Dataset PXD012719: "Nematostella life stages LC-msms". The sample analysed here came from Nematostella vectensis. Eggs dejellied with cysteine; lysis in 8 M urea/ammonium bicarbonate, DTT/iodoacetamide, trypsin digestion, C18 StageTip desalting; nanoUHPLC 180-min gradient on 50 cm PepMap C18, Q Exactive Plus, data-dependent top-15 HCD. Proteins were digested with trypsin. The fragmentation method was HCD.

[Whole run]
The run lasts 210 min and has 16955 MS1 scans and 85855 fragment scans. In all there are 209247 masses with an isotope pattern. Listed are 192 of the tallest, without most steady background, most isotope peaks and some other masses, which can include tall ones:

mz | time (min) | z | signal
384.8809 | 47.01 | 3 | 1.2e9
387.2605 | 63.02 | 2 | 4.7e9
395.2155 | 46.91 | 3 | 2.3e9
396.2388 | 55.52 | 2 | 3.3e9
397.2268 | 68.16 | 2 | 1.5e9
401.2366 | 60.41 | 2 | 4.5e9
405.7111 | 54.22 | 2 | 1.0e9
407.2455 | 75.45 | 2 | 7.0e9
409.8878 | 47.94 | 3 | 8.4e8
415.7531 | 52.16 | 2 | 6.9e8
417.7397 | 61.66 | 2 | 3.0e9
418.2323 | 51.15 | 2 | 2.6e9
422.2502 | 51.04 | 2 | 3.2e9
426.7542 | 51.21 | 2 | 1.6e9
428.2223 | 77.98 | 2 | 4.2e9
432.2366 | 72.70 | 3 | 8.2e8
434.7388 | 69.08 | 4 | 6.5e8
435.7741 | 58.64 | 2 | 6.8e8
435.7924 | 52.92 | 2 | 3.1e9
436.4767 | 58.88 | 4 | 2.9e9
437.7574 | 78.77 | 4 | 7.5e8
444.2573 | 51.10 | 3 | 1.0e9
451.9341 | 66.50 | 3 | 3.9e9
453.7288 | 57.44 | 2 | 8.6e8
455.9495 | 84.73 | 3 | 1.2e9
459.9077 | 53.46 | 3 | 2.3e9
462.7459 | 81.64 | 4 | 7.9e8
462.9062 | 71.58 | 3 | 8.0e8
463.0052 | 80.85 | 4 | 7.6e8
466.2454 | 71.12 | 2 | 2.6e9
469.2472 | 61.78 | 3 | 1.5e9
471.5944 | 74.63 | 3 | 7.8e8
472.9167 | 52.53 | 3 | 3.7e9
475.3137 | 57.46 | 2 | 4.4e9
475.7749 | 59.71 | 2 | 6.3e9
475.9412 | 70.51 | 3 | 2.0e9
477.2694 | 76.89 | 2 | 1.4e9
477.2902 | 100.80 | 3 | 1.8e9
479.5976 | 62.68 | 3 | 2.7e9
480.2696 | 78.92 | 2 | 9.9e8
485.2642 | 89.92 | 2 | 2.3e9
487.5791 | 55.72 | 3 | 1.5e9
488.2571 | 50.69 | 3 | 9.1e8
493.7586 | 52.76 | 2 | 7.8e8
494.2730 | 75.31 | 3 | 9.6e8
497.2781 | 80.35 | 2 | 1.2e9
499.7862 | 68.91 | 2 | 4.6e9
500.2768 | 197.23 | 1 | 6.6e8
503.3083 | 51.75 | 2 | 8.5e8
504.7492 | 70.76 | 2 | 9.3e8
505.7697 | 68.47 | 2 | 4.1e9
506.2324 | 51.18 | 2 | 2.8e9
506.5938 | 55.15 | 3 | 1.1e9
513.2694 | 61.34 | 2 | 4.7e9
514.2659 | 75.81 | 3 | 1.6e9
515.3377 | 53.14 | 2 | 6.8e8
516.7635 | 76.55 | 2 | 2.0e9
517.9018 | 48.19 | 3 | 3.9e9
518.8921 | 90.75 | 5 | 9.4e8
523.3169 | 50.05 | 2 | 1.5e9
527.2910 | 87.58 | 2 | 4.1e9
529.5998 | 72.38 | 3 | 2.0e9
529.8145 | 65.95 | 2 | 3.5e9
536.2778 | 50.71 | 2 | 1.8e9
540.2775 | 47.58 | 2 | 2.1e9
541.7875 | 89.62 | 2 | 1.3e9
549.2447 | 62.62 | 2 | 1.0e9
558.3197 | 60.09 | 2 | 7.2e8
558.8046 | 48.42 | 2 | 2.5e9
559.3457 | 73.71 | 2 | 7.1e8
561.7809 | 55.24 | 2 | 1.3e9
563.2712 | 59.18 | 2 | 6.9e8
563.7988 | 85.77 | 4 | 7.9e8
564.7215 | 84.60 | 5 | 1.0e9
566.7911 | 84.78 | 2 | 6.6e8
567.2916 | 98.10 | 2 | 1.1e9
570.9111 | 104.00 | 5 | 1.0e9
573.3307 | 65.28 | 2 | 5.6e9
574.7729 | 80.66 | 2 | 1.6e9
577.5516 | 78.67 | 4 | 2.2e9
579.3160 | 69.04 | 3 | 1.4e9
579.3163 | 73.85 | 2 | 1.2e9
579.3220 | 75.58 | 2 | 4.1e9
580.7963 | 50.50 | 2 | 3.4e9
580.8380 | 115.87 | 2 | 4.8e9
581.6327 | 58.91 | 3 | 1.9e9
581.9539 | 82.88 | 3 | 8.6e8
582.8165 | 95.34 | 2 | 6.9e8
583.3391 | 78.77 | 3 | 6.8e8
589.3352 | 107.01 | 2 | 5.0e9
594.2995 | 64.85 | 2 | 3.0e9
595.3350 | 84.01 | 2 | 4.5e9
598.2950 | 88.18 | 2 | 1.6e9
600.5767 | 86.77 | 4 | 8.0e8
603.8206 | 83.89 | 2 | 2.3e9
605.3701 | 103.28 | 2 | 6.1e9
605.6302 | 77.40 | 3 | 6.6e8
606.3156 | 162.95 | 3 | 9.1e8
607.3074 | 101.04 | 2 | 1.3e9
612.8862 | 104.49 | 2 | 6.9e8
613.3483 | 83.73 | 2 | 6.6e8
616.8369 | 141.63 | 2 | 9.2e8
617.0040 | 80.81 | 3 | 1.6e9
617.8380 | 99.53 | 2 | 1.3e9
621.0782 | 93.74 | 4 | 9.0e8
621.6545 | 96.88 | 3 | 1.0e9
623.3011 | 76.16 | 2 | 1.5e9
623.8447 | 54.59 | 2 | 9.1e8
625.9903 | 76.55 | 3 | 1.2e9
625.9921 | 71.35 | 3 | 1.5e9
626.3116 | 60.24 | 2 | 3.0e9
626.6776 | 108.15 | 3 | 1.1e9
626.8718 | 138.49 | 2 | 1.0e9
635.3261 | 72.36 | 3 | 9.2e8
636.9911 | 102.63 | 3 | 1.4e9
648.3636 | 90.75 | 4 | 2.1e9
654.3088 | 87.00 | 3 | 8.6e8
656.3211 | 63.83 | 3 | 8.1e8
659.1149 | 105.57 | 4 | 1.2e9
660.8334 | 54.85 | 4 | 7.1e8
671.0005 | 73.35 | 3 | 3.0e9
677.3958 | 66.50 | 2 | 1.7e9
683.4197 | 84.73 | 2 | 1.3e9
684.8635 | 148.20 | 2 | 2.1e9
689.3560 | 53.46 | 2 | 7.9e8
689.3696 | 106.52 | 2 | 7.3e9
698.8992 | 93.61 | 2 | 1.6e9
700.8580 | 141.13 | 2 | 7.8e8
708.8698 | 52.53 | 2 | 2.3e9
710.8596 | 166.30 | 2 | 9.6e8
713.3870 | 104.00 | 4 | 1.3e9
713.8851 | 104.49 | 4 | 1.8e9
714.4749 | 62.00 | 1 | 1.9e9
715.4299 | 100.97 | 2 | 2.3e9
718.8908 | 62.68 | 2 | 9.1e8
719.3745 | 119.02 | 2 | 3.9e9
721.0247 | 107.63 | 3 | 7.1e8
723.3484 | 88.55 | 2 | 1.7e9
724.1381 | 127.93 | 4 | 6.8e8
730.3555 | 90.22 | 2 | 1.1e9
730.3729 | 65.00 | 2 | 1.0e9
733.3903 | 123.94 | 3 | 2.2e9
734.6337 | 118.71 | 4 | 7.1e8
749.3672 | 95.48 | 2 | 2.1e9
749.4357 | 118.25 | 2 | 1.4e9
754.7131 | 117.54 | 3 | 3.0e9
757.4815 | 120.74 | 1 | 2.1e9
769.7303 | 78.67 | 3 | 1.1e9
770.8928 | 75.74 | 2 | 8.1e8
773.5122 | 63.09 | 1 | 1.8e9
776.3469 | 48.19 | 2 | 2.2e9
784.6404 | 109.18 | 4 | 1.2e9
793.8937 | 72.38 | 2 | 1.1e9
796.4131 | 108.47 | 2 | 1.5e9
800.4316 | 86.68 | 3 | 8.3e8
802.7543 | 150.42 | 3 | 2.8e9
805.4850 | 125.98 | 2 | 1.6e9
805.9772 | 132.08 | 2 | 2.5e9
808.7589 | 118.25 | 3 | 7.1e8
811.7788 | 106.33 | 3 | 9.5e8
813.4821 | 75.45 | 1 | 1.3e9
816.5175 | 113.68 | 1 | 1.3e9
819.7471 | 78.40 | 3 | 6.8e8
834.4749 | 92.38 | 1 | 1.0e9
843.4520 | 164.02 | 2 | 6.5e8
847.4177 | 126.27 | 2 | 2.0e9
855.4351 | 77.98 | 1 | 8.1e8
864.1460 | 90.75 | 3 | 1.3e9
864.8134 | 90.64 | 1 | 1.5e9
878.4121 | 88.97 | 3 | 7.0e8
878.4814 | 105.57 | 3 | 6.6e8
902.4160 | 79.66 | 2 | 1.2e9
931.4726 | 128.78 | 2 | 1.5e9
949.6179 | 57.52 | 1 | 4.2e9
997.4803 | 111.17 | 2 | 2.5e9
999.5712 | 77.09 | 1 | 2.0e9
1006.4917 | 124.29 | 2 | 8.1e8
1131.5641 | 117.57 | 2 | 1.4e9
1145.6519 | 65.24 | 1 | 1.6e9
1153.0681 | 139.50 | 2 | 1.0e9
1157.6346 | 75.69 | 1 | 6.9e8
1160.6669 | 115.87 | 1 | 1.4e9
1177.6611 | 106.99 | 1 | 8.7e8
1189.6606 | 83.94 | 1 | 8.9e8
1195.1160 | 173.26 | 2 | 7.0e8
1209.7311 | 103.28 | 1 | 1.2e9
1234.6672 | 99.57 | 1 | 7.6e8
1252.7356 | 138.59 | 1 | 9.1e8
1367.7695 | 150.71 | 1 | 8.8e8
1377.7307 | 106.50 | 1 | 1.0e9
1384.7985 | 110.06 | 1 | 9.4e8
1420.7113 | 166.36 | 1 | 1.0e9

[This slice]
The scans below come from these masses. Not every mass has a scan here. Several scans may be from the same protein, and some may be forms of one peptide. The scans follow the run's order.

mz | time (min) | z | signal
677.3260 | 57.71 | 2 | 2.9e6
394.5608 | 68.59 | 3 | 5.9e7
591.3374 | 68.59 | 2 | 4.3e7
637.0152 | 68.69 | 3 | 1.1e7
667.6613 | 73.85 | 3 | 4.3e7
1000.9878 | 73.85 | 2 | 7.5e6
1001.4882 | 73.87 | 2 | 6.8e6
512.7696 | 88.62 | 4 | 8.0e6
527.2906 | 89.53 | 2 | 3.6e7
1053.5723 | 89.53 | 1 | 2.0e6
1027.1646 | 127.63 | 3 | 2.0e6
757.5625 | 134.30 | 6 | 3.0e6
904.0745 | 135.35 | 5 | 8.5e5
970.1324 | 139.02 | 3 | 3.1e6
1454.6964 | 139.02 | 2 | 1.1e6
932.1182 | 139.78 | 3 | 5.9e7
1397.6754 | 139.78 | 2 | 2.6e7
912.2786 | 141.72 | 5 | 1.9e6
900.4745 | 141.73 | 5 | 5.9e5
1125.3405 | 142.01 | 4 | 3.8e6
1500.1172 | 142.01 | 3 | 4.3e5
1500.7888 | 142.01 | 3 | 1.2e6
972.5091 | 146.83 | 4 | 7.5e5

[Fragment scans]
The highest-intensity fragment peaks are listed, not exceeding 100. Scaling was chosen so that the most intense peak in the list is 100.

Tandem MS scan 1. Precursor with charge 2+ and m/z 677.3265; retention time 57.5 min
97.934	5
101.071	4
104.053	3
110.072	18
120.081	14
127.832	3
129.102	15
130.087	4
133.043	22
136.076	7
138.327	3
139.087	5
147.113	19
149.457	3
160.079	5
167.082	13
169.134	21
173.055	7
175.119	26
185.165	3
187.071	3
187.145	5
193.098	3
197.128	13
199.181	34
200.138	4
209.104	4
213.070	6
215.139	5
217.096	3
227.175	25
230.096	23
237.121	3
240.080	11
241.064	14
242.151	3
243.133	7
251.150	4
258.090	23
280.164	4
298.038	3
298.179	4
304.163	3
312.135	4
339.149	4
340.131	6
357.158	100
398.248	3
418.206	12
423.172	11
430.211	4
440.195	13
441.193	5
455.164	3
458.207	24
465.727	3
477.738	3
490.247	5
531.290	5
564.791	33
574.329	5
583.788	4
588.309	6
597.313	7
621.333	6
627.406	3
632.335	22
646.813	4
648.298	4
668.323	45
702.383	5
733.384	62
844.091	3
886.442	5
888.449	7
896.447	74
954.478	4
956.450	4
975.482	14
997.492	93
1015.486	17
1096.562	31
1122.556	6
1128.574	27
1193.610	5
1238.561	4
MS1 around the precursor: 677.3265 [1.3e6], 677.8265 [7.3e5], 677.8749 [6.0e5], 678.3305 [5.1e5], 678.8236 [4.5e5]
Identified fragments: 175.119 -> y1 +R; 304.163 -> y2 +E; 418.206 -> y3 +N; 531.290 -> y4 +L; 632.335 -> y5 +T; 733.384 -> y6 +T; 896.447 -> y7 +Y; 997.492 -> y8 +T; 1096.562 -> y9 +V; 1193.610 -> y10 +P; 597.313 -> y10++; 258.090 -> b2 +C[+57.0215]P; 357.158 -> b3 +V; 458.207 -> b4 +T; 490.247 -> y8-H2O++; 588.309 -> y10-H2O++; 240.080 -> b2-H2O; 339.149 -> b3-H2O; 440.195 -> b4-H2O; 133.043 -> a1; 230.096 -> a2; 430.211 -> a4; 668.323 -> precursor-H2O++; 169.134 -> int PV-CO; 187.145 -> int TL-CO; 197.128 -> int PV; 215.139 -> int TL; 280.164 -> int PVT-H2O; 298.179 -> int PVT; 136.076 -> imm Y
Peptide: C[+57.0215]PVTYTTLNER
Assignment confidence: 99%
Could also be: nothing close
From: Vitellogenin (NEMVEDRAFT_v1g205229, A7S177)

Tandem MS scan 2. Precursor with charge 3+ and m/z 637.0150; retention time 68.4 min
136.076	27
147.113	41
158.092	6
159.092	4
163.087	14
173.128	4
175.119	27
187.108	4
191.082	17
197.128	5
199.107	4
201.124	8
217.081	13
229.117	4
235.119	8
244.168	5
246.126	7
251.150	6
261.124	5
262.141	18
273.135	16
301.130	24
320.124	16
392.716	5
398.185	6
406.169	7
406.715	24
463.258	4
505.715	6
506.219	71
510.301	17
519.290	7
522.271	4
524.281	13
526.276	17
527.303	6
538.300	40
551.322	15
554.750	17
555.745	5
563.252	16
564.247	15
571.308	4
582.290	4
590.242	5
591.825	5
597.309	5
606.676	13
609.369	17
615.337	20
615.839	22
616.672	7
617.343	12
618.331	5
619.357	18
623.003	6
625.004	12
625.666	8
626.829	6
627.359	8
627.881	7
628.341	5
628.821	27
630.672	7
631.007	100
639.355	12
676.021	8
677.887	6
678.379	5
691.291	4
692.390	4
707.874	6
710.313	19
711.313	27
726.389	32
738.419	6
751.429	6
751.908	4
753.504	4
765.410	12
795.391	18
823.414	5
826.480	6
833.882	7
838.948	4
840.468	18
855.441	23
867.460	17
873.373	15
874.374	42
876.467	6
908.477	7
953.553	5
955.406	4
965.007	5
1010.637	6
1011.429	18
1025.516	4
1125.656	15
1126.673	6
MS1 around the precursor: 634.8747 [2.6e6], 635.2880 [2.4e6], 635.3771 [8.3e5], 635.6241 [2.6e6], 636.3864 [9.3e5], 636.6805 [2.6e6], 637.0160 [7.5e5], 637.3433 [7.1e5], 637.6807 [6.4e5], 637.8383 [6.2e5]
Identified fragments: 175.119 -> y1 +R; 526.276 -> y4 +FFG; 639.355 -> y5 +I; 726.389 -> y6 +S; 855.441 -> y7 +E; 406.715 -> b6++; 463.258 -> b7++ +I; 527.303 -> b8++ +K; 591.825 -> b9++ +E; 765.410 -> b12++ +SIF; 838.948 -> b13++ +F; 867.460 -> b14++ +G; 158.092 -> y1-NH3; 795.391 -> b6-NH3; 908.477 -> b7-NH3; 626.829 -> b10-NH3++; 246.126 -> a2; 630.672 -> precursor-H2O+++; 631.007 -> precursor-NH3+++
Peptide: C[+57.0215]LRRPEIKESIFFGR via the M+1 peak
Assignment confidence: 99%
Could also be: nothing close
From: Vitellogenin (NEMVEDRAFT_v1g205229, A7S177)

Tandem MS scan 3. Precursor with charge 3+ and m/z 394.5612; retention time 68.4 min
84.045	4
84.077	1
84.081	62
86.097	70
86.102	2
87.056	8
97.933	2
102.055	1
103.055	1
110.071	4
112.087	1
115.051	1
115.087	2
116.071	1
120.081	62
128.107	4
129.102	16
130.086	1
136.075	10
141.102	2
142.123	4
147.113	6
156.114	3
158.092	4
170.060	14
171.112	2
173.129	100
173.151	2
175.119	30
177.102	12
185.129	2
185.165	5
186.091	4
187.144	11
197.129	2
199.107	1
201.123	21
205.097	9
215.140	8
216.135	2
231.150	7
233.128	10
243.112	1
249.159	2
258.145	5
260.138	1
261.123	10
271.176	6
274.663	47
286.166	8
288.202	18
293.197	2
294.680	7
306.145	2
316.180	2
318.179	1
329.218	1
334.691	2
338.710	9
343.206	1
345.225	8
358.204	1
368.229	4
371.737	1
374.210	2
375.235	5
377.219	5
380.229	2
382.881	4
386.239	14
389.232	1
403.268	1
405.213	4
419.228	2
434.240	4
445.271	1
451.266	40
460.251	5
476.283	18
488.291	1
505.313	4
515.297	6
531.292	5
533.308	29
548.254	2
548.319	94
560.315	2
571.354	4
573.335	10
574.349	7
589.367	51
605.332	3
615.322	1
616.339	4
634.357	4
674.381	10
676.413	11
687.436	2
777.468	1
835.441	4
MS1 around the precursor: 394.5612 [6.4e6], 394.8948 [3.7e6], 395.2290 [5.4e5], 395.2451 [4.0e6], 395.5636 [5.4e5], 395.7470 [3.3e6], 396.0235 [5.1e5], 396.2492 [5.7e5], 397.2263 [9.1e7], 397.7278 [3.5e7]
Identified fragments: 175.119 -> y1 +R; 288.202 -> y2 +L; 451.266 -> y3 +Y; 548.319 -> y4 +P; 274.663 -> y4++; 216.135 -> b2 +KS; 329.218 -> b3 +L; 386.239 -> b4 +G; 533.308 -> b5 +F; 634.357 -> b6 +T; 158.092 -> y1-NH3; 271.176 -> y2-NH3; 434.240 -> y3-NH3; 531.292 -> y4-NH3; 316.180 -> y5-H2O++; 835.441 -> y7-H2O; 199.107 -> b2-NH3; 368.229 -> b4-H2O; 515.297 -> b5-H2O; 616.339 -> b6-H2O; 505.313 -> a5; 171.112 -> int LG; 173.129 -> int SL-CO; 177.102 -> int GF-CO; 201.123 -> int SL; 205.097 -> int GF; 233.128 -> int PY-CO; 258.145 -> int SLG; 261.123 -> int PY; 306.145 -> int GFT; 318.179 -> int LGF; 374.210 -> int PYL; 405.213 -> int SLGF; 419.228 -> int LGFT; 84.081 -> imm K-NH3; 86.097 -> imm L/I; 112.087 -> imm R-NH3; 120.081 -> imm F; 136.075 -> imm Y
Peptide: KSLGFTPYLR
Assignment confidence: 99%
Could also be: nothing close
From: Vitellogenin (NEMVEDRAFT_v1g205229, A7S177)

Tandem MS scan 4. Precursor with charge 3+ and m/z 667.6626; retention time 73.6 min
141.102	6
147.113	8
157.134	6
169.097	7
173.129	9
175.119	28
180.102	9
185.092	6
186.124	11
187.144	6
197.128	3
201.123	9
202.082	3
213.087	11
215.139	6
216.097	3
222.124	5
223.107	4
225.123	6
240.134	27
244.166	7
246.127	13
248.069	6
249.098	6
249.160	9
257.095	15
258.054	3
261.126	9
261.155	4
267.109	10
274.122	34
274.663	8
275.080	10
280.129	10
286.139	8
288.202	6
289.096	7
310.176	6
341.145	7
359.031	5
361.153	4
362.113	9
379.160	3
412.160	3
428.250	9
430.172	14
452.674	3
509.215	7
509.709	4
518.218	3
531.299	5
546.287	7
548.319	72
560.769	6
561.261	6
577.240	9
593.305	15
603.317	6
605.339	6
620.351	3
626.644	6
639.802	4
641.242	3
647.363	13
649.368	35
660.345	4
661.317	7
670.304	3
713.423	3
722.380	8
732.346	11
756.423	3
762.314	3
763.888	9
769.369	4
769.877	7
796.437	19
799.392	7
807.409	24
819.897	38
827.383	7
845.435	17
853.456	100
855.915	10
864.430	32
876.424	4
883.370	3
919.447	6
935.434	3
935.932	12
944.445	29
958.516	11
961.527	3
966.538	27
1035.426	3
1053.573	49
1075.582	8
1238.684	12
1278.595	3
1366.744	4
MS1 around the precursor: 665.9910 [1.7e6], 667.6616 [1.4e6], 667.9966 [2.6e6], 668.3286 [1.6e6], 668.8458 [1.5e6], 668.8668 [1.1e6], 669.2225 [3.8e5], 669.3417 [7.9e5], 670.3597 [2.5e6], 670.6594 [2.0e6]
Compared with scan 3, the neutral mass is about 819.30 Da heavier. Recurring here: that scan's y1, y2, y4 and y4++. Shifted by that mass: scan 3's b2 to 1035.426 (b8 here).
Identified fragments: 175.119 -> y1 +R; 288.202 -> y2 +L; 548.319 -> y4 +PY; 274.663 -> y4++; 649.368 -> y5 +T; 796.437 -> y6 +F; 853.456 -> y7 +G; 966.538 -> y8 +L; 1053.573 -> y9 +S; 1238.684 -> y10 +K[+57.0215]; 1366.744 -> y11 +Q; 763.888 -> y12++ +C[+57.0215]; 807.409 -> y13++ +S; 864.430 -> y14++ +N; 944.445 -> y15++ +C[+57.0215]; 274.122 -> b2 +IC[+57.0215]; 1035.426 -> b8; 518.218 -> b8++; 855.915 -> y14-NH3++; 935.434 -> y15-H2O++; 935.932 -> y15-NH3++; 509.215 -> b8-H2O++; 509.709 -> b8-NH3++; 246.127 -> a2; 173.129 -> int SL-CO; 201.123 -> int SL; 202.082 -> int NS; 248.069 -> int SC[+57.0215]; 261.126 -> int PY; 275.080 -> int C[+57.0215]N; 289.096 -> int C[+57.0215]Q; 362.113 -> int C[+57.0215]NS
Peptide: IC[+57.0215]NSC[+57.0215]QK[+57.0215]SLGFTPYLR
Assignment confidence: 90%
Could also be: nothing close
From: Vitellogenin (NEMVEDRAFT_v1g205229, A7S177)

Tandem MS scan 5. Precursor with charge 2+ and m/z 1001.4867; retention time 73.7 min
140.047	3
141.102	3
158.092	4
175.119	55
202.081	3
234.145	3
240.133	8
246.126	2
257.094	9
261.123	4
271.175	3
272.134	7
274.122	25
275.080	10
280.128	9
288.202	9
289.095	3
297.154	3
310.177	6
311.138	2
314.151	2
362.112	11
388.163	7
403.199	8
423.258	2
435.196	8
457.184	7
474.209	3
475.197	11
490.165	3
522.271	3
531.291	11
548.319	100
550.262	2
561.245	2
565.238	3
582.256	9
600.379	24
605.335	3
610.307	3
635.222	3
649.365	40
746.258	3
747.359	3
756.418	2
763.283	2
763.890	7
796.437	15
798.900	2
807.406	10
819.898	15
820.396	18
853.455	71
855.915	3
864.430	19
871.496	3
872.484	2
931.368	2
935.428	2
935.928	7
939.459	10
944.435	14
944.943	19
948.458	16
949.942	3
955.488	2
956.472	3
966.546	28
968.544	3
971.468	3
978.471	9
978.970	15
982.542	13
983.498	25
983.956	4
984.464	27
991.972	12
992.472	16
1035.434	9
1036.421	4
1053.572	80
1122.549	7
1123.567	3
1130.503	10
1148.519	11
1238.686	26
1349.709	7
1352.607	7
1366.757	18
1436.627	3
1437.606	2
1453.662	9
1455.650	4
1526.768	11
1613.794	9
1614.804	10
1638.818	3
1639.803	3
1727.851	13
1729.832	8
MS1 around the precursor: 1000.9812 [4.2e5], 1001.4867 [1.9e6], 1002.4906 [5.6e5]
Compared with scan 4, this peptide measures about 0.99 Da heavier. Recurring here: scan 4's y1, y2, y4, y5, y6, y7, y8 and y9. Moved by the same mass, divided by the ion's charge: scan 4's b8 to 1036.421, y15++ to 944.943.
Identified fragments: 175.119 -> y1 +R; 288.202 -> y2 +L; 548.319 -> y4 +PY; 649.365 -> y5 +T; 796.437 -> y6 +F; 853.455 -> y7 +G; 966.546 -> y8 +L; 1053.572 -> y9 +S; 1614.804 -> y13; 944.943 -> y15++ +C[+57.0215]N; 274.122 -> b2 +IC[+57.0215]; 388.163 -> b3 +N; 475.197 -> b4 +S; 635.222 -> b5 +C[+57.0215]; 763.283 -> b6 +Q; 1036.421 -> b8 +K[+58.0055]S; 158.092 -> y1-NH3; 271.175 -> y2-NH3; 531.291 -> y4-NH3; 1349.709 -> y11-H2O; 798.900 -> y13-H2O++; 855.915 -> y14-H2O++; 935.928 -> y15-H2O++; 457.184 -> b4-H2O; 746.258 -> b6-NH3; 931.368 -> b7-H2O; 1436.627 -> b12-H2O; 1437.606 -> b12-NH3; 246.126 -> a2; 992.472 -> precursor-H2O++; 202.081 -> int NS; 261.123 -> int PY; 275.080 -> int C[+57.0215]N; 289.095 -> int C[+57.0215]Q; 362.112 -> int C[+57.0215]NS; 403.199 -> int GFTP
Peptide: IC[+57.0215]NSC[+57.0215]QK[+58.0055]SLGFTPYLR
Assignment confidence: 75%
Could also be: nothing close
From: Vitellogenin (NEMVEDRAFT_v1g205229, A7S177), if the peptide is right

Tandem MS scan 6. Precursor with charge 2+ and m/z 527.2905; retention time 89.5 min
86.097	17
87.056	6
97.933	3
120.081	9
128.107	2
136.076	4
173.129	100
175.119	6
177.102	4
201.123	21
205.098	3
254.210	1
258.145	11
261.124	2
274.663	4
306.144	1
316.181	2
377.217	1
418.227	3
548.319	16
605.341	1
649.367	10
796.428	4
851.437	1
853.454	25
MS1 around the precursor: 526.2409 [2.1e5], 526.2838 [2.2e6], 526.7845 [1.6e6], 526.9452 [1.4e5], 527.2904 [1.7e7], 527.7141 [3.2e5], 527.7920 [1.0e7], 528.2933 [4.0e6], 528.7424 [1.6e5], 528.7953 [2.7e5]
Compared with scan 3, this peptide measures about 128.10 Da lighter. The peaks in common include scan 3's y1, y4 and y4++. Shifted by that mass: that scan's b3 to 201.123 (b2 here), b4 to 258.145 (b3 here).
Identified fragments: 175.119 -> y1 +R; 548.319 -> y4 +PYL; 274.663 -> y4++; 649.367 -> y5 +T; 796.428 -> y6 +F; 853.454 -> y7 +G; 201.123 -> b2 +SL; 258.145 -> b3 +G; 316.181 -> y5-H2O++; 418.227 -> y7-H2O++; 173.129 -> a2; 177.102 -> int GF-CO; 205.098 -> int GF; 261.124 -> int PY; 306.144 -> int GFT; 86.097 -> imm L/I; 120.081 -> imm F; 136.076 -> imm Y
Peptide: SLGFTPYLR
Assignment confidence: 99%
Could also be: nothing close
From: Vitellogenin (NEMVEDRAFT_v1g205229, A7S177)

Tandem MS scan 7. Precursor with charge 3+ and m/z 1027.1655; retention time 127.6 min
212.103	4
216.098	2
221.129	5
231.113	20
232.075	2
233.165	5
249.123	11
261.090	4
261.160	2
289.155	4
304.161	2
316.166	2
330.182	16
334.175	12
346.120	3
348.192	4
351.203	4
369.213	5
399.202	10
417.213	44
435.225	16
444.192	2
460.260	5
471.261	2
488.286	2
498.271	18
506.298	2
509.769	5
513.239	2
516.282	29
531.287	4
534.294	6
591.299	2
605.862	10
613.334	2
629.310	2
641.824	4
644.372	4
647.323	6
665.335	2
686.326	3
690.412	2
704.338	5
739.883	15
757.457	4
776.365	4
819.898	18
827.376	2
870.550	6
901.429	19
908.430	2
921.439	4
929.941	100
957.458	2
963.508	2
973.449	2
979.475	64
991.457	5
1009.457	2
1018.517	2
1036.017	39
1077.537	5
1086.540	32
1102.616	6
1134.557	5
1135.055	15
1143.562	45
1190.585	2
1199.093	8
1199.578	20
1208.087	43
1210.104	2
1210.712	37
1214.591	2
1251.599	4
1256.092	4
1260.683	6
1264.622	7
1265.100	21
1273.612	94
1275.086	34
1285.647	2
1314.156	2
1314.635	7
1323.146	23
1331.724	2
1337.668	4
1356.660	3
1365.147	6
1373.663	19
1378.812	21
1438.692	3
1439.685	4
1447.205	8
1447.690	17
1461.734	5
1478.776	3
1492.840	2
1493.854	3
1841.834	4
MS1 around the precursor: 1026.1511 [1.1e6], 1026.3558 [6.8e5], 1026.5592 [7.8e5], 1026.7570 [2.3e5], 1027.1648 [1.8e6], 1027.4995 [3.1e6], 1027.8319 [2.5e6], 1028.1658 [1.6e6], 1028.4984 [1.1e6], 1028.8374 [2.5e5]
Identified fragments: 304.161 -> y2 +ER; 460.260 -> y3 +R; 1018.517 -> y8; 509.769 -> y8++; 591.299 -> y9++ +Y; 641.824 -> y10++ +T; 1478.776 -> y12 +PV; 739.883 -> y12++; 819.898 -> y13++ +C[+57.0215]; 901.429 -> y14++ +Y; 929.941 -> y15++ +G; 979.475 -> y16++ +V; 1036.017 -> y17++ +L; 1086.540 -> y18++ +T; 1143.562 -> y19++ +N; 1208.087 -> y20++ +E; 1273.612 -> y21++ +M; 1323.146 -> y22++ +V; 1373.663 -> y23++ +T; 1447.205 -> y24++ +F; 334.175 -> b3 +SVF; 435.225 -> b4 +T; 534.294 -> b5 +V; 665.335 -> b6 +M; 908.430 -> b8 +EN; 1009.457 -> b9 +T; 686.326 -> y5-NH3; 1264.622 -> y10-H2O; 1461.734 -> y12-NH3; 1841.834 -> y15-NH3; 921.439 -> y15-NH3++; 1077.537 -> y18-H2O++; 1134.557 -> y19-H2O++; 1135.055 -> y19-NH3++; 1199.093 -> y20-H2O++; 1199.578 -> y20-NH3++; 1265.100 -> y21-NH3++; 1314.635 -> y22-NH3++; 1365.147 -> y23-NH3++; 1438.692 -> y24-NH3++; 316.166 -> b3-H2O; 417.213 -> b4-H2O; 516.282 -> b5-H2O; 647.323 -> b6-H2O; 776.365 -> b7-H2O; 991.457 -> b9-H2O; 506.298 -> a5; 216.098 -> int NT; 221.129 -> int FT-CO; 231.113 -> int FT-H2O; 249.123 -> int FT; 261.090 -> int ME; 330.182 -> int VFT-H2O; 348.192 -> int VFT
Peptide: SVFTVMENTLVGYC[+57.0215]PVTYTTLNERER
Assignment confidence: 99%
Could also be: nothing close
From: Vitellogenin (NEMVEDRAFT_v1g205229, A7S177)

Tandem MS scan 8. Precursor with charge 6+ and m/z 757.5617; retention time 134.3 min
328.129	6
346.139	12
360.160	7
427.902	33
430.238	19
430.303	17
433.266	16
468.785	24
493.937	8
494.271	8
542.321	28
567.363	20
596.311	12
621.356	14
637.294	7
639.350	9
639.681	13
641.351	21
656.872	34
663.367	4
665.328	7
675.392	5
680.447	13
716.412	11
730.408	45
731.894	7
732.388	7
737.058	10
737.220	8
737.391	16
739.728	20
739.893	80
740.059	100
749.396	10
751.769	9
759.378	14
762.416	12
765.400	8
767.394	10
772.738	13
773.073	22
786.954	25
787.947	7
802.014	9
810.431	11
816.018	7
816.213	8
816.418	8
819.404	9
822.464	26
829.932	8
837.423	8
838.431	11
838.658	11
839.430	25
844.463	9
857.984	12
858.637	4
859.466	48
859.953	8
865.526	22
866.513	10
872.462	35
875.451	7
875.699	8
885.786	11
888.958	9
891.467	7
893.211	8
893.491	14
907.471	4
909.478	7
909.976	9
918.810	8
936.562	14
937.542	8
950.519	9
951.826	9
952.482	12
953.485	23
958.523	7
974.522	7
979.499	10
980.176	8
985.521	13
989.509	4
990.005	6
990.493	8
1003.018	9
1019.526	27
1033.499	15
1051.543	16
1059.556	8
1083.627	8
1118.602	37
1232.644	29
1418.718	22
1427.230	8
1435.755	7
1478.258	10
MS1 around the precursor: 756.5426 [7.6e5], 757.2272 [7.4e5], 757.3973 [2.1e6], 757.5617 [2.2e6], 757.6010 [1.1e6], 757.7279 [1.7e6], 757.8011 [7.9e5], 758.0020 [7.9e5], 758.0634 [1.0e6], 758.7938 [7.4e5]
Identified fragments: -
Peptide: unassigned

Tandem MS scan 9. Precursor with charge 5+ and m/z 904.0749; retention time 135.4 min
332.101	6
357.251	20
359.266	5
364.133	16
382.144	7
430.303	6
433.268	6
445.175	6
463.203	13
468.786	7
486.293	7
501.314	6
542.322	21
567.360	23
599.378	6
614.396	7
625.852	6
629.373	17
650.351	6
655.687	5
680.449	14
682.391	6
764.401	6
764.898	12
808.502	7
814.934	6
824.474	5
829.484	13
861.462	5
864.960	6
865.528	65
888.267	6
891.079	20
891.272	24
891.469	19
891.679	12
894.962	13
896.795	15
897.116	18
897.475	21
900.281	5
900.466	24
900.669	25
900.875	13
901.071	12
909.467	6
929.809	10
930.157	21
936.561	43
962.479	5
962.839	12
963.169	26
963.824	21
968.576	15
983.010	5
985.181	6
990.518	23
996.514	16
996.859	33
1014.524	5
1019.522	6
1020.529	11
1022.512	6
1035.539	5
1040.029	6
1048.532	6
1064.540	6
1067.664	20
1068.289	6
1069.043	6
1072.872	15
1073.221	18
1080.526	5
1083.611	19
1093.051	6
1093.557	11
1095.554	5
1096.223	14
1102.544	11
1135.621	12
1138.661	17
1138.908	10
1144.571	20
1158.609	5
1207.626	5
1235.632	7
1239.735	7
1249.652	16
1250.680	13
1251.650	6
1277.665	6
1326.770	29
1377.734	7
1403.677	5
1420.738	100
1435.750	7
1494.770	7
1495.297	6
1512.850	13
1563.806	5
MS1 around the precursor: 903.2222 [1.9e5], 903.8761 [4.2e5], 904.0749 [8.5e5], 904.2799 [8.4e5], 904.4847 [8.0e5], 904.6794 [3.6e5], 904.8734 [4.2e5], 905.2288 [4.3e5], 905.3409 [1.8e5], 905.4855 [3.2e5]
Identified fragments: 359.266 -> y3 +IVK; 430.303 -> y4 +A; 567.360 -> y5 +H; 680.449 -> y6 +I; 808.502 -> y7 +Q; 865.528 -> y8 +G; 433.268 -> y8++; 936.561 -> y9 +A; 468.786 -> y9++; 1083.611 -> y10 +F; 542.322 -> y10++; 650.351 -> y12++ +SE; 990.518 -> y18++; 1135.621 -> b10; 1249.652 -> b11 +N; 1435.750 -> b12 +W; 897.475 -> b15++ +KMV; 891.469 -> b23+++; 1144.571 -> b30+++; 1019.522 -> b9-NH3; 1377.734 -> b24-NH3++; 900.281 -> precursor-NH3^5; 1020.529 -> b9-NH3 13C
Peptide: QAGSIRYIFVNWKMVEVLAEEAHVVTPM[+15.9949]SEFAGQIHAIVK via the M+2 peak
Assignment confidence: 55%
Could also be: QAGSIRYIFVNWKM[+15.9949]VEVLAEEAHVVTPMSEFAGQIHAIVK via the M+2 peak, probability 30%
The doubt is over which residue is modified.
From: Vitellogenin (NEMVEDRAFT_v1g205229, A7S177)

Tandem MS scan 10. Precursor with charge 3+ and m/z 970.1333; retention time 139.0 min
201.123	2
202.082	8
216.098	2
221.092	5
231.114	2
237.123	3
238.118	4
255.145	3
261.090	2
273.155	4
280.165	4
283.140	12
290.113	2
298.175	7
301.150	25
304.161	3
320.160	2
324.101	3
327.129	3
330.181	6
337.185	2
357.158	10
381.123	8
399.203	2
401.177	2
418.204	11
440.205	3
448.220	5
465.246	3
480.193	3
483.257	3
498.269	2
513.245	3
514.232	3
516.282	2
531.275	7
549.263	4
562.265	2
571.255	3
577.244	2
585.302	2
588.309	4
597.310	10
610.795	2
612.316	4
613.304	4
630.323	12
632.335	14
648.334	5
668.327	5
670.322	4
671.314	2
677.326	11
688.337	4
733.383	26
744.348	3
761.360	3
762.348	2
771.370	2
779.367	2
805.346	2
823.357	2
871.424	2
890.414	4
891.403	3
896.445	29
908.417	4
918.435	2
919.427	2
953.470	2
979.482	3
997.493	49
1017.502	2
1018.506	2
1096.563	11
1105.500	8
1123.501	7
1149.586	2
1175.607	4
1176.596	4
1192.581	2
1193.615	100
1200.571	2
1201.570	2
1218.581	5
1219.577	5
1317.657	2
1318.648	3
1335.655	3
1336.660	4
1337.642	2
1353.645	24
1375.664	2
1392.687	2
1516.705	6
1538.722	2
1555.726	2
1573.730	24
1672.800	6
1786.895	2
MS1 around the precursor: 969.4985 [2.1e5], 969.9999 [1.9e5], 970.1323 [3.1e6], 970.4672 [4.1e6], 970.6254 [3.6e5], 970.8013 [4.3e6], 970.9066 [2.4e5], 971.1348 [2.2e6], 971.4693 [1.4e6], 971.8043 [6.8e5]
Compared with scan 1, this peptide measures about 1554.74 Da heavier. Shared peaks include that scan's y3, y5, y6, y7, y8, y9, y10 and y10++.
Identified fragments: 304.161 -> y2 +ER; 418.204 -> y3 +N; 632.335 -> y5 +TL; 733.383 -> y6 +T; 896.445 -> y7 +Y; 997.493 -> y8 +T; 1096.563 -> y9 +V; 1193.615 -> y10 +P; 597.310 -> y10++; 1353.645 -> y11 +C[+57.0215]; 677.326 -> y11++; 1516.705 -> y12 +Y; 1573.730 -> y13 +G; 1672.800 -> y14 +V; 202.082 -> b2 +NS; 301.150 -> b3 +V; 448.220 -> b4 +F; 549.263 -> b5 +T; 648.334 -> b6 +V; 779.367 -> b7 +M; 908.417 -> b8 +E; 1123.501 -> b10 +NT; 1335.655 -> b12 +LV; 1392.687 -> b13 +G; 401.177 -> y3-NH3; 979.482 -> y8-H2O; 1175.607 -> y10-H2O; 1176.596 -> y10-NH3; 588.309 -> y10-H2O++; 668.327 -> y11-H2O++; 283.140 -> b3-H2O; 630.323 -> b6-H2O; 761.360 -> b7-H2O; 762.348 -> b7-NH3; 890.414 -> b8-H2O; 1105.500 -> b10-H2O; 1218.581 -> b11-H2O; 1317.657 -> b12-H2O; 1375.664 -> b13-NH3; 1538.722 -> b14-NH3; 273.155 -> a3; 201.123 -> int TV; 216.098 -> int NT; 221.092 -> int GY; 231.114 -> int VM; 261.090 -> int ME; 280.165 -> int PVT-H2O; 298.175 -> int PVT; 320.160 -> int VGY; 324.101 -> int YC[+57.0215]; 357.158 -> int C[+57.0215]PV; 381.123 -> int GYC[+57.0215]; 480.193 -> int VGYC[+57.0215]; 1219.577 -> b11-H2O 13C; 1336.660 -> b12 13C
Peptide: NSVFTVMENTLVGYC[+57.0215]PVTYTTLNER
Assignment confidence: 99%
Could also be: nothing close
From: Vitellogenin (NEMVEDRAFT_v1g205229, A7S177)

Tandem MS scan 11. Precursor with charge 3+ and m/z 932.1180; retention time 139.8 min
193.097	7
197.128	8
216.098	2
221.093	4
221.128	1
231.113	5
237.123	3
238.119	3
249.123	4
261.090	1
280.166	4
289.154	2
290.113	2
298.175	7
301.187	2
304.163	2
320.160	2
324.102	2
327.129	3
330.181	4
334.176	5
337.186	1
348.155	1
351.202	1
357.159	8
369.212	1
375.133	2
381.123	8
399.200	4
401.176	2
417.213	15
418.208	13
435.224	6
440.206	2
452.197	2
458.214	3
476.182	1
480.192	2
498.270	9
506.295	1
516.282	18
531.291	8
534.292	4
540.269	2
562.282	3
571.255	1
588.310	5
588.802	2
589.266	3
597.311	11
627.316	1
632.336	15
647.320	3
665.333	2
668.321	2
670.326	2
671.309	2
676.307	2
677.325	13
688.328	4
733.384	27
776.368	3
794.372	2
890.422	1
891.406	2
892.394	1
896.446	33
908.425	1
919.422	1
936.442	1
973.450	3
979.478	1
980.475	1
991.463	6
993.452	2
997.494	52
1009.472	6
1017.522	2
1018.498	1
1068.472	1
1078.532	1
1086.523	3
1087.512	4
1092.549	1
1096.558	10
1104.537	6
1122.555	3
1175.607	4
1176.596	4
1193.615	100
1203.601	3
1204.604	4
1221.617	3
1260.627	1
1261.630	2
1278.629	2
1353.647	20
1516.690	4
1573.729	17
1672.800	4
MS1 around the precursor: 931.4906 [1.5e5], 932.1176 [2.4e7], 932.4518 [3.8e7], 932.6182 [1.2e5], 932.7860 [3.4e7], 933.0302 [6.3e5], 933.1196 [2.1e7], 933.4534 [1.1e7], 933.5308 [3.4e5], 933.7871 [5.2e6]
Relative to scan 10, the neutral mass is about 114.05 Da lighter. The peaks in common include that scan's y8, y9, y10, y10++, y11, y11++, y13 and y14. Shifted by that mass: that scan's b4 to 334.176 (b3 here), b5 to 435.224 (b4 here), b6 to 534.292 (b5 here), b7 to 665.333 (b6 here), b8 to 794.372 (b7 here).
Identified fragments: 304.163 -> y2 +ER; 418.208 -> y3 +N; 531.291 -> y4 +L; 632.336 -> y5 +T; 733.384 -> y6 +T; 896.446 -> y7 +Y; 997.494 -> y8 +T; 1096.558 -> y9 +V; 1193.615 -> y10 +P; 597.311 -> y10++; 1353.647 -> y11 +C[+57.0215]; 677.325 -> y11++; 1573.729 -> y13 +GY; 1672.800 -> y14 +V; 334.176 -> b3 +SVF; 435.224 -> b4 +T; 534.292 -> b5 +V; 665.333 -> b6 +M; 794.372 -> b7 +E; 908.425 -> b8 +N; 1009.472 -> b9 +T; 1122.555 -> b10 +L; 1221.617 -> b11 +V; 1278.629 -> b12 +G; 401.176 -> y3-NH3; 979.478 -> y8-H2O; 980.475 -> y8-NH3; 540.269 -> y9-NH3++; 1175.607 -> y10-H2O; 1176.596 -> y10-NH3; 588.310 -> y10-H2O++; 588.802 -> y10-NH3++; 668.321 -> y11-H2O++; 417.213 -> b4-H2O; 516.282 -> b5-H2O; 647.320 -> b6-H2O; 776.368 -> b7-H2O; 991.463 -> b9-H2O; 1104.537 -> b10-H2O; 1203.601 -> b11-H2O; 1260.627 -> b12-H2O; 506.295 -> a5; 193.097 -> int GY-CO; 197.128 -> int PV; 216.098 -> int NT; 221.093 -> int GY; 221.128 -> int FT-CO; 231.113 -> int FT-H2O; 249.123 -> int FT; 261.090 -> int ME; 280.166 -> int PVT-H2O; 298.175 -> int PVT; 320.160 -> int VGY; 324.102 -> int YC[+57.0215]; 357.159 -> int C[+57.0215]PV; 375.133 -> int MEN; 381.123 -> int GYC[+57.0215]; 476.182 -> int MENT; 480.192 -> int VGYC[+57.0215]; 1204.604 -> b11-H2O 13C
Peptide: SVFTVMENTLVGYC[+57.0215]PVTYTTLNER
Assignment confidence: 99%
Could also be: nothing close
From: Vitellogenin (NEMVEDRAFT_v1g205229, A7S177)

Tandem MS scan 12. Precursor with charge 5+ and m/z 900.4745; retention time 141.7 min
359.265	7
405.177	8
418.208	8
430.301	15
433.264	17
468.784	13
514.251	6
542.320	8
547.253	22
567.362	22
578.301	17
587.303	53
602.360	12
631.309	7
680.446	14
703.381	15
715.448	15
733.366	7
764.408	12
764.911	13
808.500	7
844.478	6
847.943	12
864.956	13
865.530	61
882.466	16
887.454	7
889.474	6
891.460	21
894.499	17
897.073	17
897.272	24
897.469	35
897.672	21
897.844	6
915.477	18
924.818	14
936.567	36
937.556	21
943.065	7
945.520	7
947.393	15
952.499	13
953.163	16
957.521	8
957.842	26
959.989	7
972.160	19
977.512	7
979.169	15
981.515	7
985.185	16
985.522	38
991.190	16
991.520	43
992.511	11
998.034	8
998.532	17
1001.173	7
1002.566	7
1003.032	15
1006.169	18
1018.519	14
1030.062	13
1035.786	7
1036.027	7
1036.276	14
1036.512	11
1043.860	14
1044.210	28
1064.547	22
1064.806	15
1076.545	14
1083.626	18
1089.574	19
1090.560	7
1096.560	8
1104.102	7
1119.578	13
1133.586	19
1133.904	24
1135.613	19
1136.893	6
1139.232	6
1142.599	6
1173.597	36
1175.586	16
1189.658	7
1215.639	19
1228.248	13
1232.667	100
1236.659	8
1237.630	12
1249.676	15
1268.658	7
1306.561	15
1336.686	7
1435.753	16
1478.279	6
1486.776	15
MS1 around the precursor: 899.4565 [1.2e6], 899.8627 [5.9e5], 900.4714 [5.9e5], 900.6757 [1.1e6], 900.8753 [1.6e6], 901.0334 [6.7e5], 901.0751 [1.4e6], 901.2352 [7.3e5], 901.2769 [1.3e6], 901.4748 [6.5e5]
Identified fragments: 359.265 -> y3 +IVK; 430.301 -> y4 +A; 567.362 -> y5 +H; 680.446 -> y6 +I; 808.500 -> y7 +Q; 865.530 -> y8 +G; 433.264 -> y8++; 936.567 -> y9 +A; 468.784 -> y9++; 1083.626 -> y10 +F; 542.320 -> y10++; 764.408 -> y14++; 979.169 -> y27+++; 889.474 -> b8; 1135.613 -> b10 +FV; 1249.676 -> b11 +N; 1435.753 -> b12 +W; 847.943 -> b14++ +KM; 897.469 -> b15++ +V; 1336.686 -> b23++; 891.460 -> b23+++; 957.521 -> b25+++ +VV; 991.190 -> b26+++ +T; 1139.232 -> b30+++; 1173.597 -> y22-H2O++; 1003.032 -> b17-NH3++; 897.073 -> precursor-NH3^5; 405.177 -> int EFAG; 764.911 -> y14++ 13C; 897.272 -> precursor-NH3^5 13C; 991.520 -> b26+++ 13C
Peptide: QAGSIRYIFVNWKMVEVLAEEAHVVTPMSEFAGQIHAIVK
Assignment confidence: 90%
Could also be: nothing close
From: Vitellogenin (NEMVEDRAFT_v1g205229, A7S177)

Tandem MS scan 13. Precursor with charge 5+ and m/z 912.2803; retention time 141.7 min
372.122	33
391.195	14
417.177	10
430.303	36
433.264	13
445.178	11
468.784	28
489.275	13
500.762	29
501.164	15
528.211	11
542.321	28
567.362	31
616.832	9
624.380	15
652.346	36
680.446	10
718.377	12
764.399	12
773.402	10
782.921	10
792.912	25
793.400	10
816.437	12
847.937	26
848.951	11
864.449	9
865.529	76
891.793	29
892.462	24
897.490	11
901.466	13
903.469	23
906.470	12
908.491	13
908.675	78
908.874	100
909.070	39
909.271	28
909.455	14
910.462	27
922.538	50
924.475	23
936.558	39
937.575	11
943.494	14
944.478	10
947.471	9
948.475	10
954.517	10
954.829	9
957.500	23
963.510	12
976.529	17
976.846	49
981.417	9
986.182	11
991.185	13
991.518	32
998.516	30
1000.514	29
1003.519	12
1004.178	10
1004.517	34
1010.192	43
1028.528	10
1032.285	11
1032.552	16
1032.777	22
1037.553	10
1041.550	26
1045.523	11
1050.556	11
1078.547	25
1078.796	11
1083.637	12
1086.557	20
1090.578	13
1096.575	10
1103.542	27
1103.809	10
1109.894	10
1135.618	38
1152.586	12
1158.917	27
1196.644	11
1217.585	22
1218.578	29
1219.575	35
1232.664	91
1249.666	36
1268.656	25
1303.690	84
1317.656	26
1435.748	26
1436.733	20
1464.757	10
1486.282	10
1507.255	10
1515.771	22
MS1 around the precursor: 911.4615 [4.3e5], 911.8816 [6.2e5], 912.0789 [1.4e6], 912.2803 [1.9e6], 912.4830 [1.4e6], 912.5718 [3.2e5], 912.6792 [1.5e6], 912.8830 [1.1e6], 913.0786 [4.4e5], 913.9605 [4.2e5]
Identified fragments: 430.303 -> y4; 567.362 -> y5 +H; 680.446 -> y6 +I; 865.529 -> y8 +GQ; 433.264 -> y8++; 936.558 -> y9 +A; 468.784 -> y9++; 1083.637 -> y10 +F; 542.321 -> y10++; 764.399 -> y14++; 864.449 -> y16++ +VT; 1041.550 -> y28+++; 1135.618 -> b10; 1249.666 -> b11 +N; 1435.748 -> b12 +W; 718.377 -> b12++; 991.518 -> b16++; 1515.771 -> b26++; 1158.917 -> b30+++; 1232.664 -> b11-NH3; 616.832 -> b11-NH3++; 1507.255 -> b26-NH3++; 908.675 -> precursor-H2O^5; 908.874 -> precursor-NH3^5; 417.177 -> int TPMS; 445.178 -> int PMSE; 909.070 -> precursor-NH3^5 13C; 909.271 -> precursor-NH3^5 13C2
Peptide: QAGSIRYIFVNWK[+43.0058]M[+15.9949]VEVLAEEAHVVTPMSEFAGQIHAIVK
Assignment confidence: 35%
Could also be: nothing close
From: Vitellogenin (NEMVEDRAFT_v1g205229, A7S177), if the peptide is right

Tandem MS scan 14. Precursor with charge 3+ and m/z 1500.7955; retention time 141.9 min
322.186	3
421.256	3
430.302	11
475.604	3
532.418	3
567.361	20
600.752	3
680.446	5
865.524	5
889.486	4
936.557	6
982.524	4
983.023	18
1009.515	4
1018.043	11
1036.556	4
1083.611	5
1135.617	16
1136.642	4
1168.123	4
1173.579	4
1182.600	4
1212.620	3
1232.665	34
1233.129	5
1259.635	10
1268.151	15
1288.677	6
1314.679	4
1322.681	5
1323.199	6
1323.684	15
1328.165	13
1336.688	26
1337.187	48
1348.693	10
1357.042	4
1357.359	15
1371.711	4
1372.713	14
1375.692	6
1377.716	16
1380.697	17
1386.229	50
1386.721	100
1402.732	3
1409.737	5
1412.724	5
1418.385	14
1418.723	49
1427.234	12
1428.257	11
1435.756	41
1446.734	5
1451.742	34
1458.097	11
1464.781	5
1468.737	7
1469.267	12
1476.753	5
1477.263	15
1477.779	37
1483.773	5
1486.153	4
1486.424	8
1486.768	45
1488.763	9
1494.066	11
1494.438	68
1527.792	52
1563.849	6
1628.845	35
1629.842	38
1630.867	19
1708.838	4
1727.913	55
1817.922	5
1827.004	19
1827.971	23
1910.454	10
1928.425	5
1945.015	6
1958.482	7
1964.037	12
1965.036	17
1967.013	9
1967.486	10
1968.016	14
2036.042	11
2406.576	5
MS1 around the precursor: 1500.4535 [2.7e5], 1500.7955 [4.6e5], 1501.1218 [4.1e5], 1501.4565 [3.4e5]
Identified fragments: 430.302 -> y4; 567.361 -> y5 +H; 680.446 -> y6 +I; 865.524 -> y8 +GQ; 936.557 -> y9 +A; 1527.792 -> y14; 1628.845 -> y15 +T; 1727.913 -> y16 +V; 1827.004 -> y17 +V; 1964.037 -> y18 +H; 982.524 -> y18++; 1018.043 -> y19++ +A; 1182.600 -> y22++ +AEE; 1288.677 -> y24++ +VL; 1402.732 -> y26++ +VE; 889.486 -> b8; 1036.556 -> b9 +F; 1135.617 -> b10 +V; 1435.756 -> b12 +NW; 1563.849 -> b13 +K; 1168.123 -> b20++; 1268.151 -> b22++ +EA; 1336.688 -> b23++ +H; 1386.229 -> b24++ +V; 1412.724 -> y13-H2O; 1009.515 -> y19-NH3++; 1418.723 -> b12-NH3; 1259.635 -> b22-NH3++; 1328.165 -> b23-NH3++; 1377.716 -> b24-NH3++; 1427.234 -> b25-NH3++; 1477.263 -> b26-H2O++; 1477.779 -> b26-NH3++; 1494.438 -> precursor-NH3+++; 322.186 -> int IHA; 421.256 -> int HAIV; 983.023 -> y18++ 13C; 1337.187 -> b23++ 13C; 1386.721 -> b24++ 13C; 1629.842 -> y15 13C; 1965.036 -> y18 13C
Peptide: QAGSIRYIFVNWKMVEVLAEEAHVVTPMSEFAGQIHAIVK via the M+2 peak
Assignment confidence: 98%
Could also be: nothing close
From: Vitellogenin (NEMVEDRAFT_v1g205229, A7S177)

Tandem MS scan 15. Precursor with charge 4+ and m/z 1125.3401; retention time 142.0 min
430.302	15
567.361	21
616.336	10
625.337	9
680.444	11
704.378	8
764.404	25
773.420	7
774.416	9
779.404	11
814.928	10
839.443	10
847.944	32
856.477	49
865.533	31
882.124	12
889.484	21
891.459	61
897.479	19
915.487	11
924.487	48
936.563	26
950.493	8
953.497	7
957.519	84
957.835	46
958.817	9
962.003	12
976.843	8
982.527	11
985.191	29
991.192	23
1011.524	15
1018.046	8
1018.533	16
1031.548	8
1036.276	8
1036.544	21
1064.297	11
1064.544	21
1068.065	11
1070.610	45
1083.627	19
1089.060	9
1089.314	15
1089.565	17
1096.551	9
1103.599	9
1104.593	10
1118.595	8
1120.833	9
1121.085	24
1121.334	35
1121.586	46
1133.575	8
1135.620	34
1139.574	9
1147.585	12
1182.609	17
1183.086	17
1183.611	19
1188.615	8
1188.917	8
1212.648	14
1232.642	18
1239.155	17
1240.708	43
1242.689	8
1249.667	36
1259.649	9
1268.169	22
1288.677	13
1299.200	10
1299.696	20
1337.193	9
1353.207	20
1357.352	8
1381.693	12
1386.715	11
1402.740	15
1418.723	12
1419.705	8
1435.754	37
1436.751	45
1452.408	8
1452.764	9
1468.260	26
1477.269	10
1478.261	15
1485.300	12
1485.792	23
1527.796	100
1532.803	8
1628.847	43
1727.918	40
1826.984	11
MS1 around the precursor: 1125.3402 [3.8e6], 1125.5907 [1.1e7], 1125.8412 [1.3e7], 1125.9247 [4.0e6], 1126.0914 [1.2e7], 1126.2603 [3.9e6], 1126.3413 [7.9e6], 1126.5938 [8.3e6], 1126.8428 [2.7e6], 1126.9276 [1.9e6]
The same neutral mass as scan 12, at another charge and at about the same time. Recurring here: that scan's b26+++, y4, y5, y6, y8, y9, y10 and y14++.
Identified fragments: 430.302 -> y4; 567.361 -> y5 +H; 680.444 -> y6 +I; 865.533 -> y8 +GQ; 936.563 -> y9 +A; 1083.627 -> y10 +F; 1299.696 -> y12 +SE; 1527.796 -> y14 +PM; 764.404 -> y14++; 1628.847 -> y15 +T; 814.928 -> y15++; 1727.918 -> y16 +V; 1826.984 -> y17 +V; 982.527 -> y18++ +H; 1018.046 -> y19++ +A; 1182.609 -> y22++ +AEE; 1239.155 -> y23++ +L; 1288.677 -> y24++ +V; 1353.207 -> y25++ +E; 1402.740 -> y26++ +V; 1468.260 -> y27++ +M; 889.484 -> b8; 1036.544 -> b9 +F; 1135.620 -> b10 +V; 1249.667 -> b11 +N; 625.337 -> b11++; 1435.754 -> b12 +W; 847.944 -> b14++ +KM; 897.479 -> b15++ +V; 962.003 -> b16++ +E; 1011.524 -> b17++ +V; 1068.065 -> b18++ +L; 1103.599 -> b19++ +A; 1232.642 -> b21++ +EE; 1268.169 -> b22++ +A; 891.459 -> b23+++ +H; 924.487 -> b24+++ +V; 957.519 -> b25+++ +V; 991.192 -> b26+++ +T; 1018.533 -> b9-H2O; 1118.595 -> b10-NH3; 616.336 -> b11-H2O++; 1418.723 -> b12-NH3; 773.420 -> b13-H2O++; 839.443 -> b14-NH3++; 953.497 -> b16-NH3++; 1259.649 -> b22-NH3++; 1477.269 -> b26-H2O++; 1120.833 -> precursor-H2O++++; 1121.085 -> precursor-NH3++++; 1121.334 -> precursor-NH3++++ 13C; 1121.586 -> precursor-NH3++++ 13C2; 1436.751 -> b12 13C
Peptide: QAGSIRYIFVNWKMVEVLAEEAHVVTPMSEFAGQIHAIVK
Assignment confidence: 99%
Could also be: nothing close
From: Vitellogenin (NEMVEDRAFT_v1g205229, A7S177)

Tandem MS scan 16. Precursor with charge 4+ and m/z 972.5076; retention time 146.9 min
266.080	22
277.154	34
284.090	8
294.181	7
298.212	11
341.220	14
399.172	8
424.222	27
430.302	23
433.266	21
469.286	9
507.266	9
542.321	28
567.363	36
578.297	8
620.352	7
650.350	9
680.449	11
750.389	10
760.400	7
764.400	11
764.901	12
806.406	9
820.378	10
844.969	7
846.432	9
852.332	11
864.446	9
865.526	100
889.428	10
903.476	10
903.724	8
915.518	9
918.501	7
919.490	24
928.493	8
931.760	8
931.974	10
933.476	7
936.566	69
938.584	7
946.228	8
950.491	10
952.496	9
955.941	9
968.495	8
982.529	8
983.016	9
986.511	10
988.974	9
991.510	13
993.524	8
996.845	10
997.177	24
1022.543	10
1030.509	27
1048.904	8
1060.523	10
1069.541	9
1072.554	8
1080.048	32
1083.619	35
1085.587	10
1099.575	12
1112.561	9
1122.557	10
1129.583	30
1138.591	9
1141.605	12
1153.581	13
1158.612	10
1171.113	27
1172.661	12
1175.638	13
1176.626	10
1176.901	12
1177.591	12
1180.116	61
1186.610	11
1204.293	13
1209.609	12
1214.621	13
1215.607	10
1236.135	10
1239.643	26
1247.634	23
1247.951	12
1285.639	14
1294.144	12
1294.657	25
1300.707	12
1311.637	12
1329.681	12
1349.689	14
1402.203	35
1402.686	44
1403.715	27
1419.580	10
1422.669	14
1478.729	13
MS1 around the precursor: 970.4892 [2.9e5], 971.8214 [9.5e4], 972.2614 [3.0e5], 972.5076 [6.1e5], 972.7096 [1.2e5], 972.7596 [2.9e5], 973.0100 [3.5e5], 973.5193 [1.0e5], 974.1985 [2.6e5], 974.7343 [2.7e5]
Identified fragments: 430.302 -> y4; 567.363 -> y5 +H; 680.449 -> y6 +I; 865.526 -> y8 +GQ; 433.266 -> y8++; 936.566 -> y9 +A; 1083.619 -> y10 +F; 542.321 -> y10++; 650.350 -> y12++ +SE; 764.400 -> y14++ +PM; 864.446 -> y16++ +VT; 982.529 -> y18++ +HV; 277.154 -> b2 +YI; 424.222 -> b3 +F; 1030.509 -> b17++; 1080.048 -> b18++ +V; 1129.583 -> b19++ +V; 1180.116 -> b20++ +T; 1294.144 -> b22++ +PM; 1402.203 -> b24++ +SE; 1069.541 -> b28+++; 806.406 -> y15-NH3++; 1138.591 -> y21-NH3++; 1171.113 -> b20-H2O++; 1285.639 -> b22-NH3++; 764.901 -> y14++ 13C
Peptide: YIFVNWKMVEVLAEEAHVVTPMSEFAGQIHAIVK via the M+1 peak
Assignment confidence: 90%
Could also be: nothing close
From: Vitellogenin (NEMVEDRAFT_v1g205229, A7S177)

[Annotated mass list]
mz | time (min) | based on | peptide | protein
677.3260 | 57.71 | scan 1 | C[+57.0215]PVTYTTLNER | Vitellogenin (A7S177)
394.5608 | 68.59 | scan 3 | KSLGFTPYLR | Vitellogenin (A7S177)
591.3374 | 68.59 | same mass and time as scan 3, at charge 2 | KSLGFTPYLR | Vitellogenin (A7S177)
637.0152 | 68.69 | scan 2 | C[+57.0215]LRRPEIKESIFFGR via the M+1 peak | Vitellogenin (A7S177)
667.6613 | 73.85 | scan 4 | IC[+57.0215]NSC[+57.0215]QK[+57.0215]SLGFTPYLR | Vitellogenin (A7S177)
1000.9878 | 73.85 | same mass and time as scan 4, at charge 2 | IC[+57.0215]NSC[+57.0215]QK[+57.0215]SLGFTPYLR | Vitellogenin (A7S177)
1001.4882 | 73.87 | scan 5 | IC[+57.0215]NSC[+57.0215]QK[+58.0055]SLGFTPYLR (uncertain) | Vitellogenin (A7S177), if the peptide is right
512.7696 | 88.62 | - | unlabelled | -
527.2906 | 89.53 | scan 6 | SLGFTPYLR | Vitellogenin (A7S177)
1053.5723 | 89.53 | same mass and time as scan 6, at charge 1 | SLGFTPYLR | Vitellogenin (A7S177)
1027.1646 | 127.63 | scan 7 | SVFTVMENTLVGYC[+57.0215]PVTYTTLNERER | Vitellogenin (A7S177)
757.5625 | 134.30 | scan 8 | unlabelled | -
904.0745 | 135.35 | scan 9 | QAGSIRYIFVNWKMVEVLAEEAHVVTPM[+15.9949]SEFAGQIHAIVK via the M+2 peak (site uncertain) | Vitellogenin (A7S177)
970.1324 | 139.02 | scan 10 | NSVFTVMENTLVGYC[+57.0215]PVTYTTLNER | Vitellogenin (A7S177)
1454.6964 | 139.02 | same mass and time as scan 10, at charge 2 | NSVFTVMENTLVGYC[+57.0215]PVTYTTLNER | Vitellogenin (A7S177)
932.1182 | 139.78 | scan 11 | SVFTVMENTLVGYC[+57.0215]PVTYTTLNER | Vitellogenin (A7S177)
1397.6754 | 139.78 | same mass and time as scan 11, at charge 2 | SVFTVMENTLVGYC[+57.0215]PVTYTTLNER | Vitellogenin (A7S177)
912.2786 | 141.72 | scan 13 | QAGSIRYIFVNWK[+43.0058]M[+15.9949]VEVLAEEAHVVTPMSEFAGQIHAIVK (only a guess) | Vitellogenin (A7S177), if the peptide is right
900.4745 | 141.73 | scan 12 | QAGSIRYIFVNWKMVEVLAEEAHVVTPMSEFAGQIHAIVK | Vitellogenin (A7S177)
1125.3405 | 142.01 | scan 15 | QAGSIRYIFVNWKMVEVLAEEAHVVTPMSEFAGQIHAIVK | Vitellogenin (A7S177)
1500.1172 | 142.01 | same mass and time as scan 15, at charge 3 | QAGSIRYIFVNWKMVEVLAEEAHVVTPMSEFAGQIHAIVK | Vitellogenin (A7S177)
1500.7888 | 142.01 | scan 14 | QAGSIRYIFVNWKMVEVLAEEAHVVTPMSEFAGQIHAIVK via the M+2 peak | Vitellogenin (A7S177)
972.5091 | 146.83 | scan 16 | YIFVNWKMVEVLAEEAHVVTPMSEFAGQIHAIVK via the M+1 peak | Vitellogenin (A7S177)

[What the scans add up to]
- Scans 1, 2, 3, 4, 6, 7, 9, 10, 11, 12, 14, 15 and 16: 10 peptides of Vitellogenin (NEMVEDRAFT_v1g205229, A7S177). These scans cover residues 221-247 and 264-334 of its 1488 residues. Scans 5 and 13 may belong here too.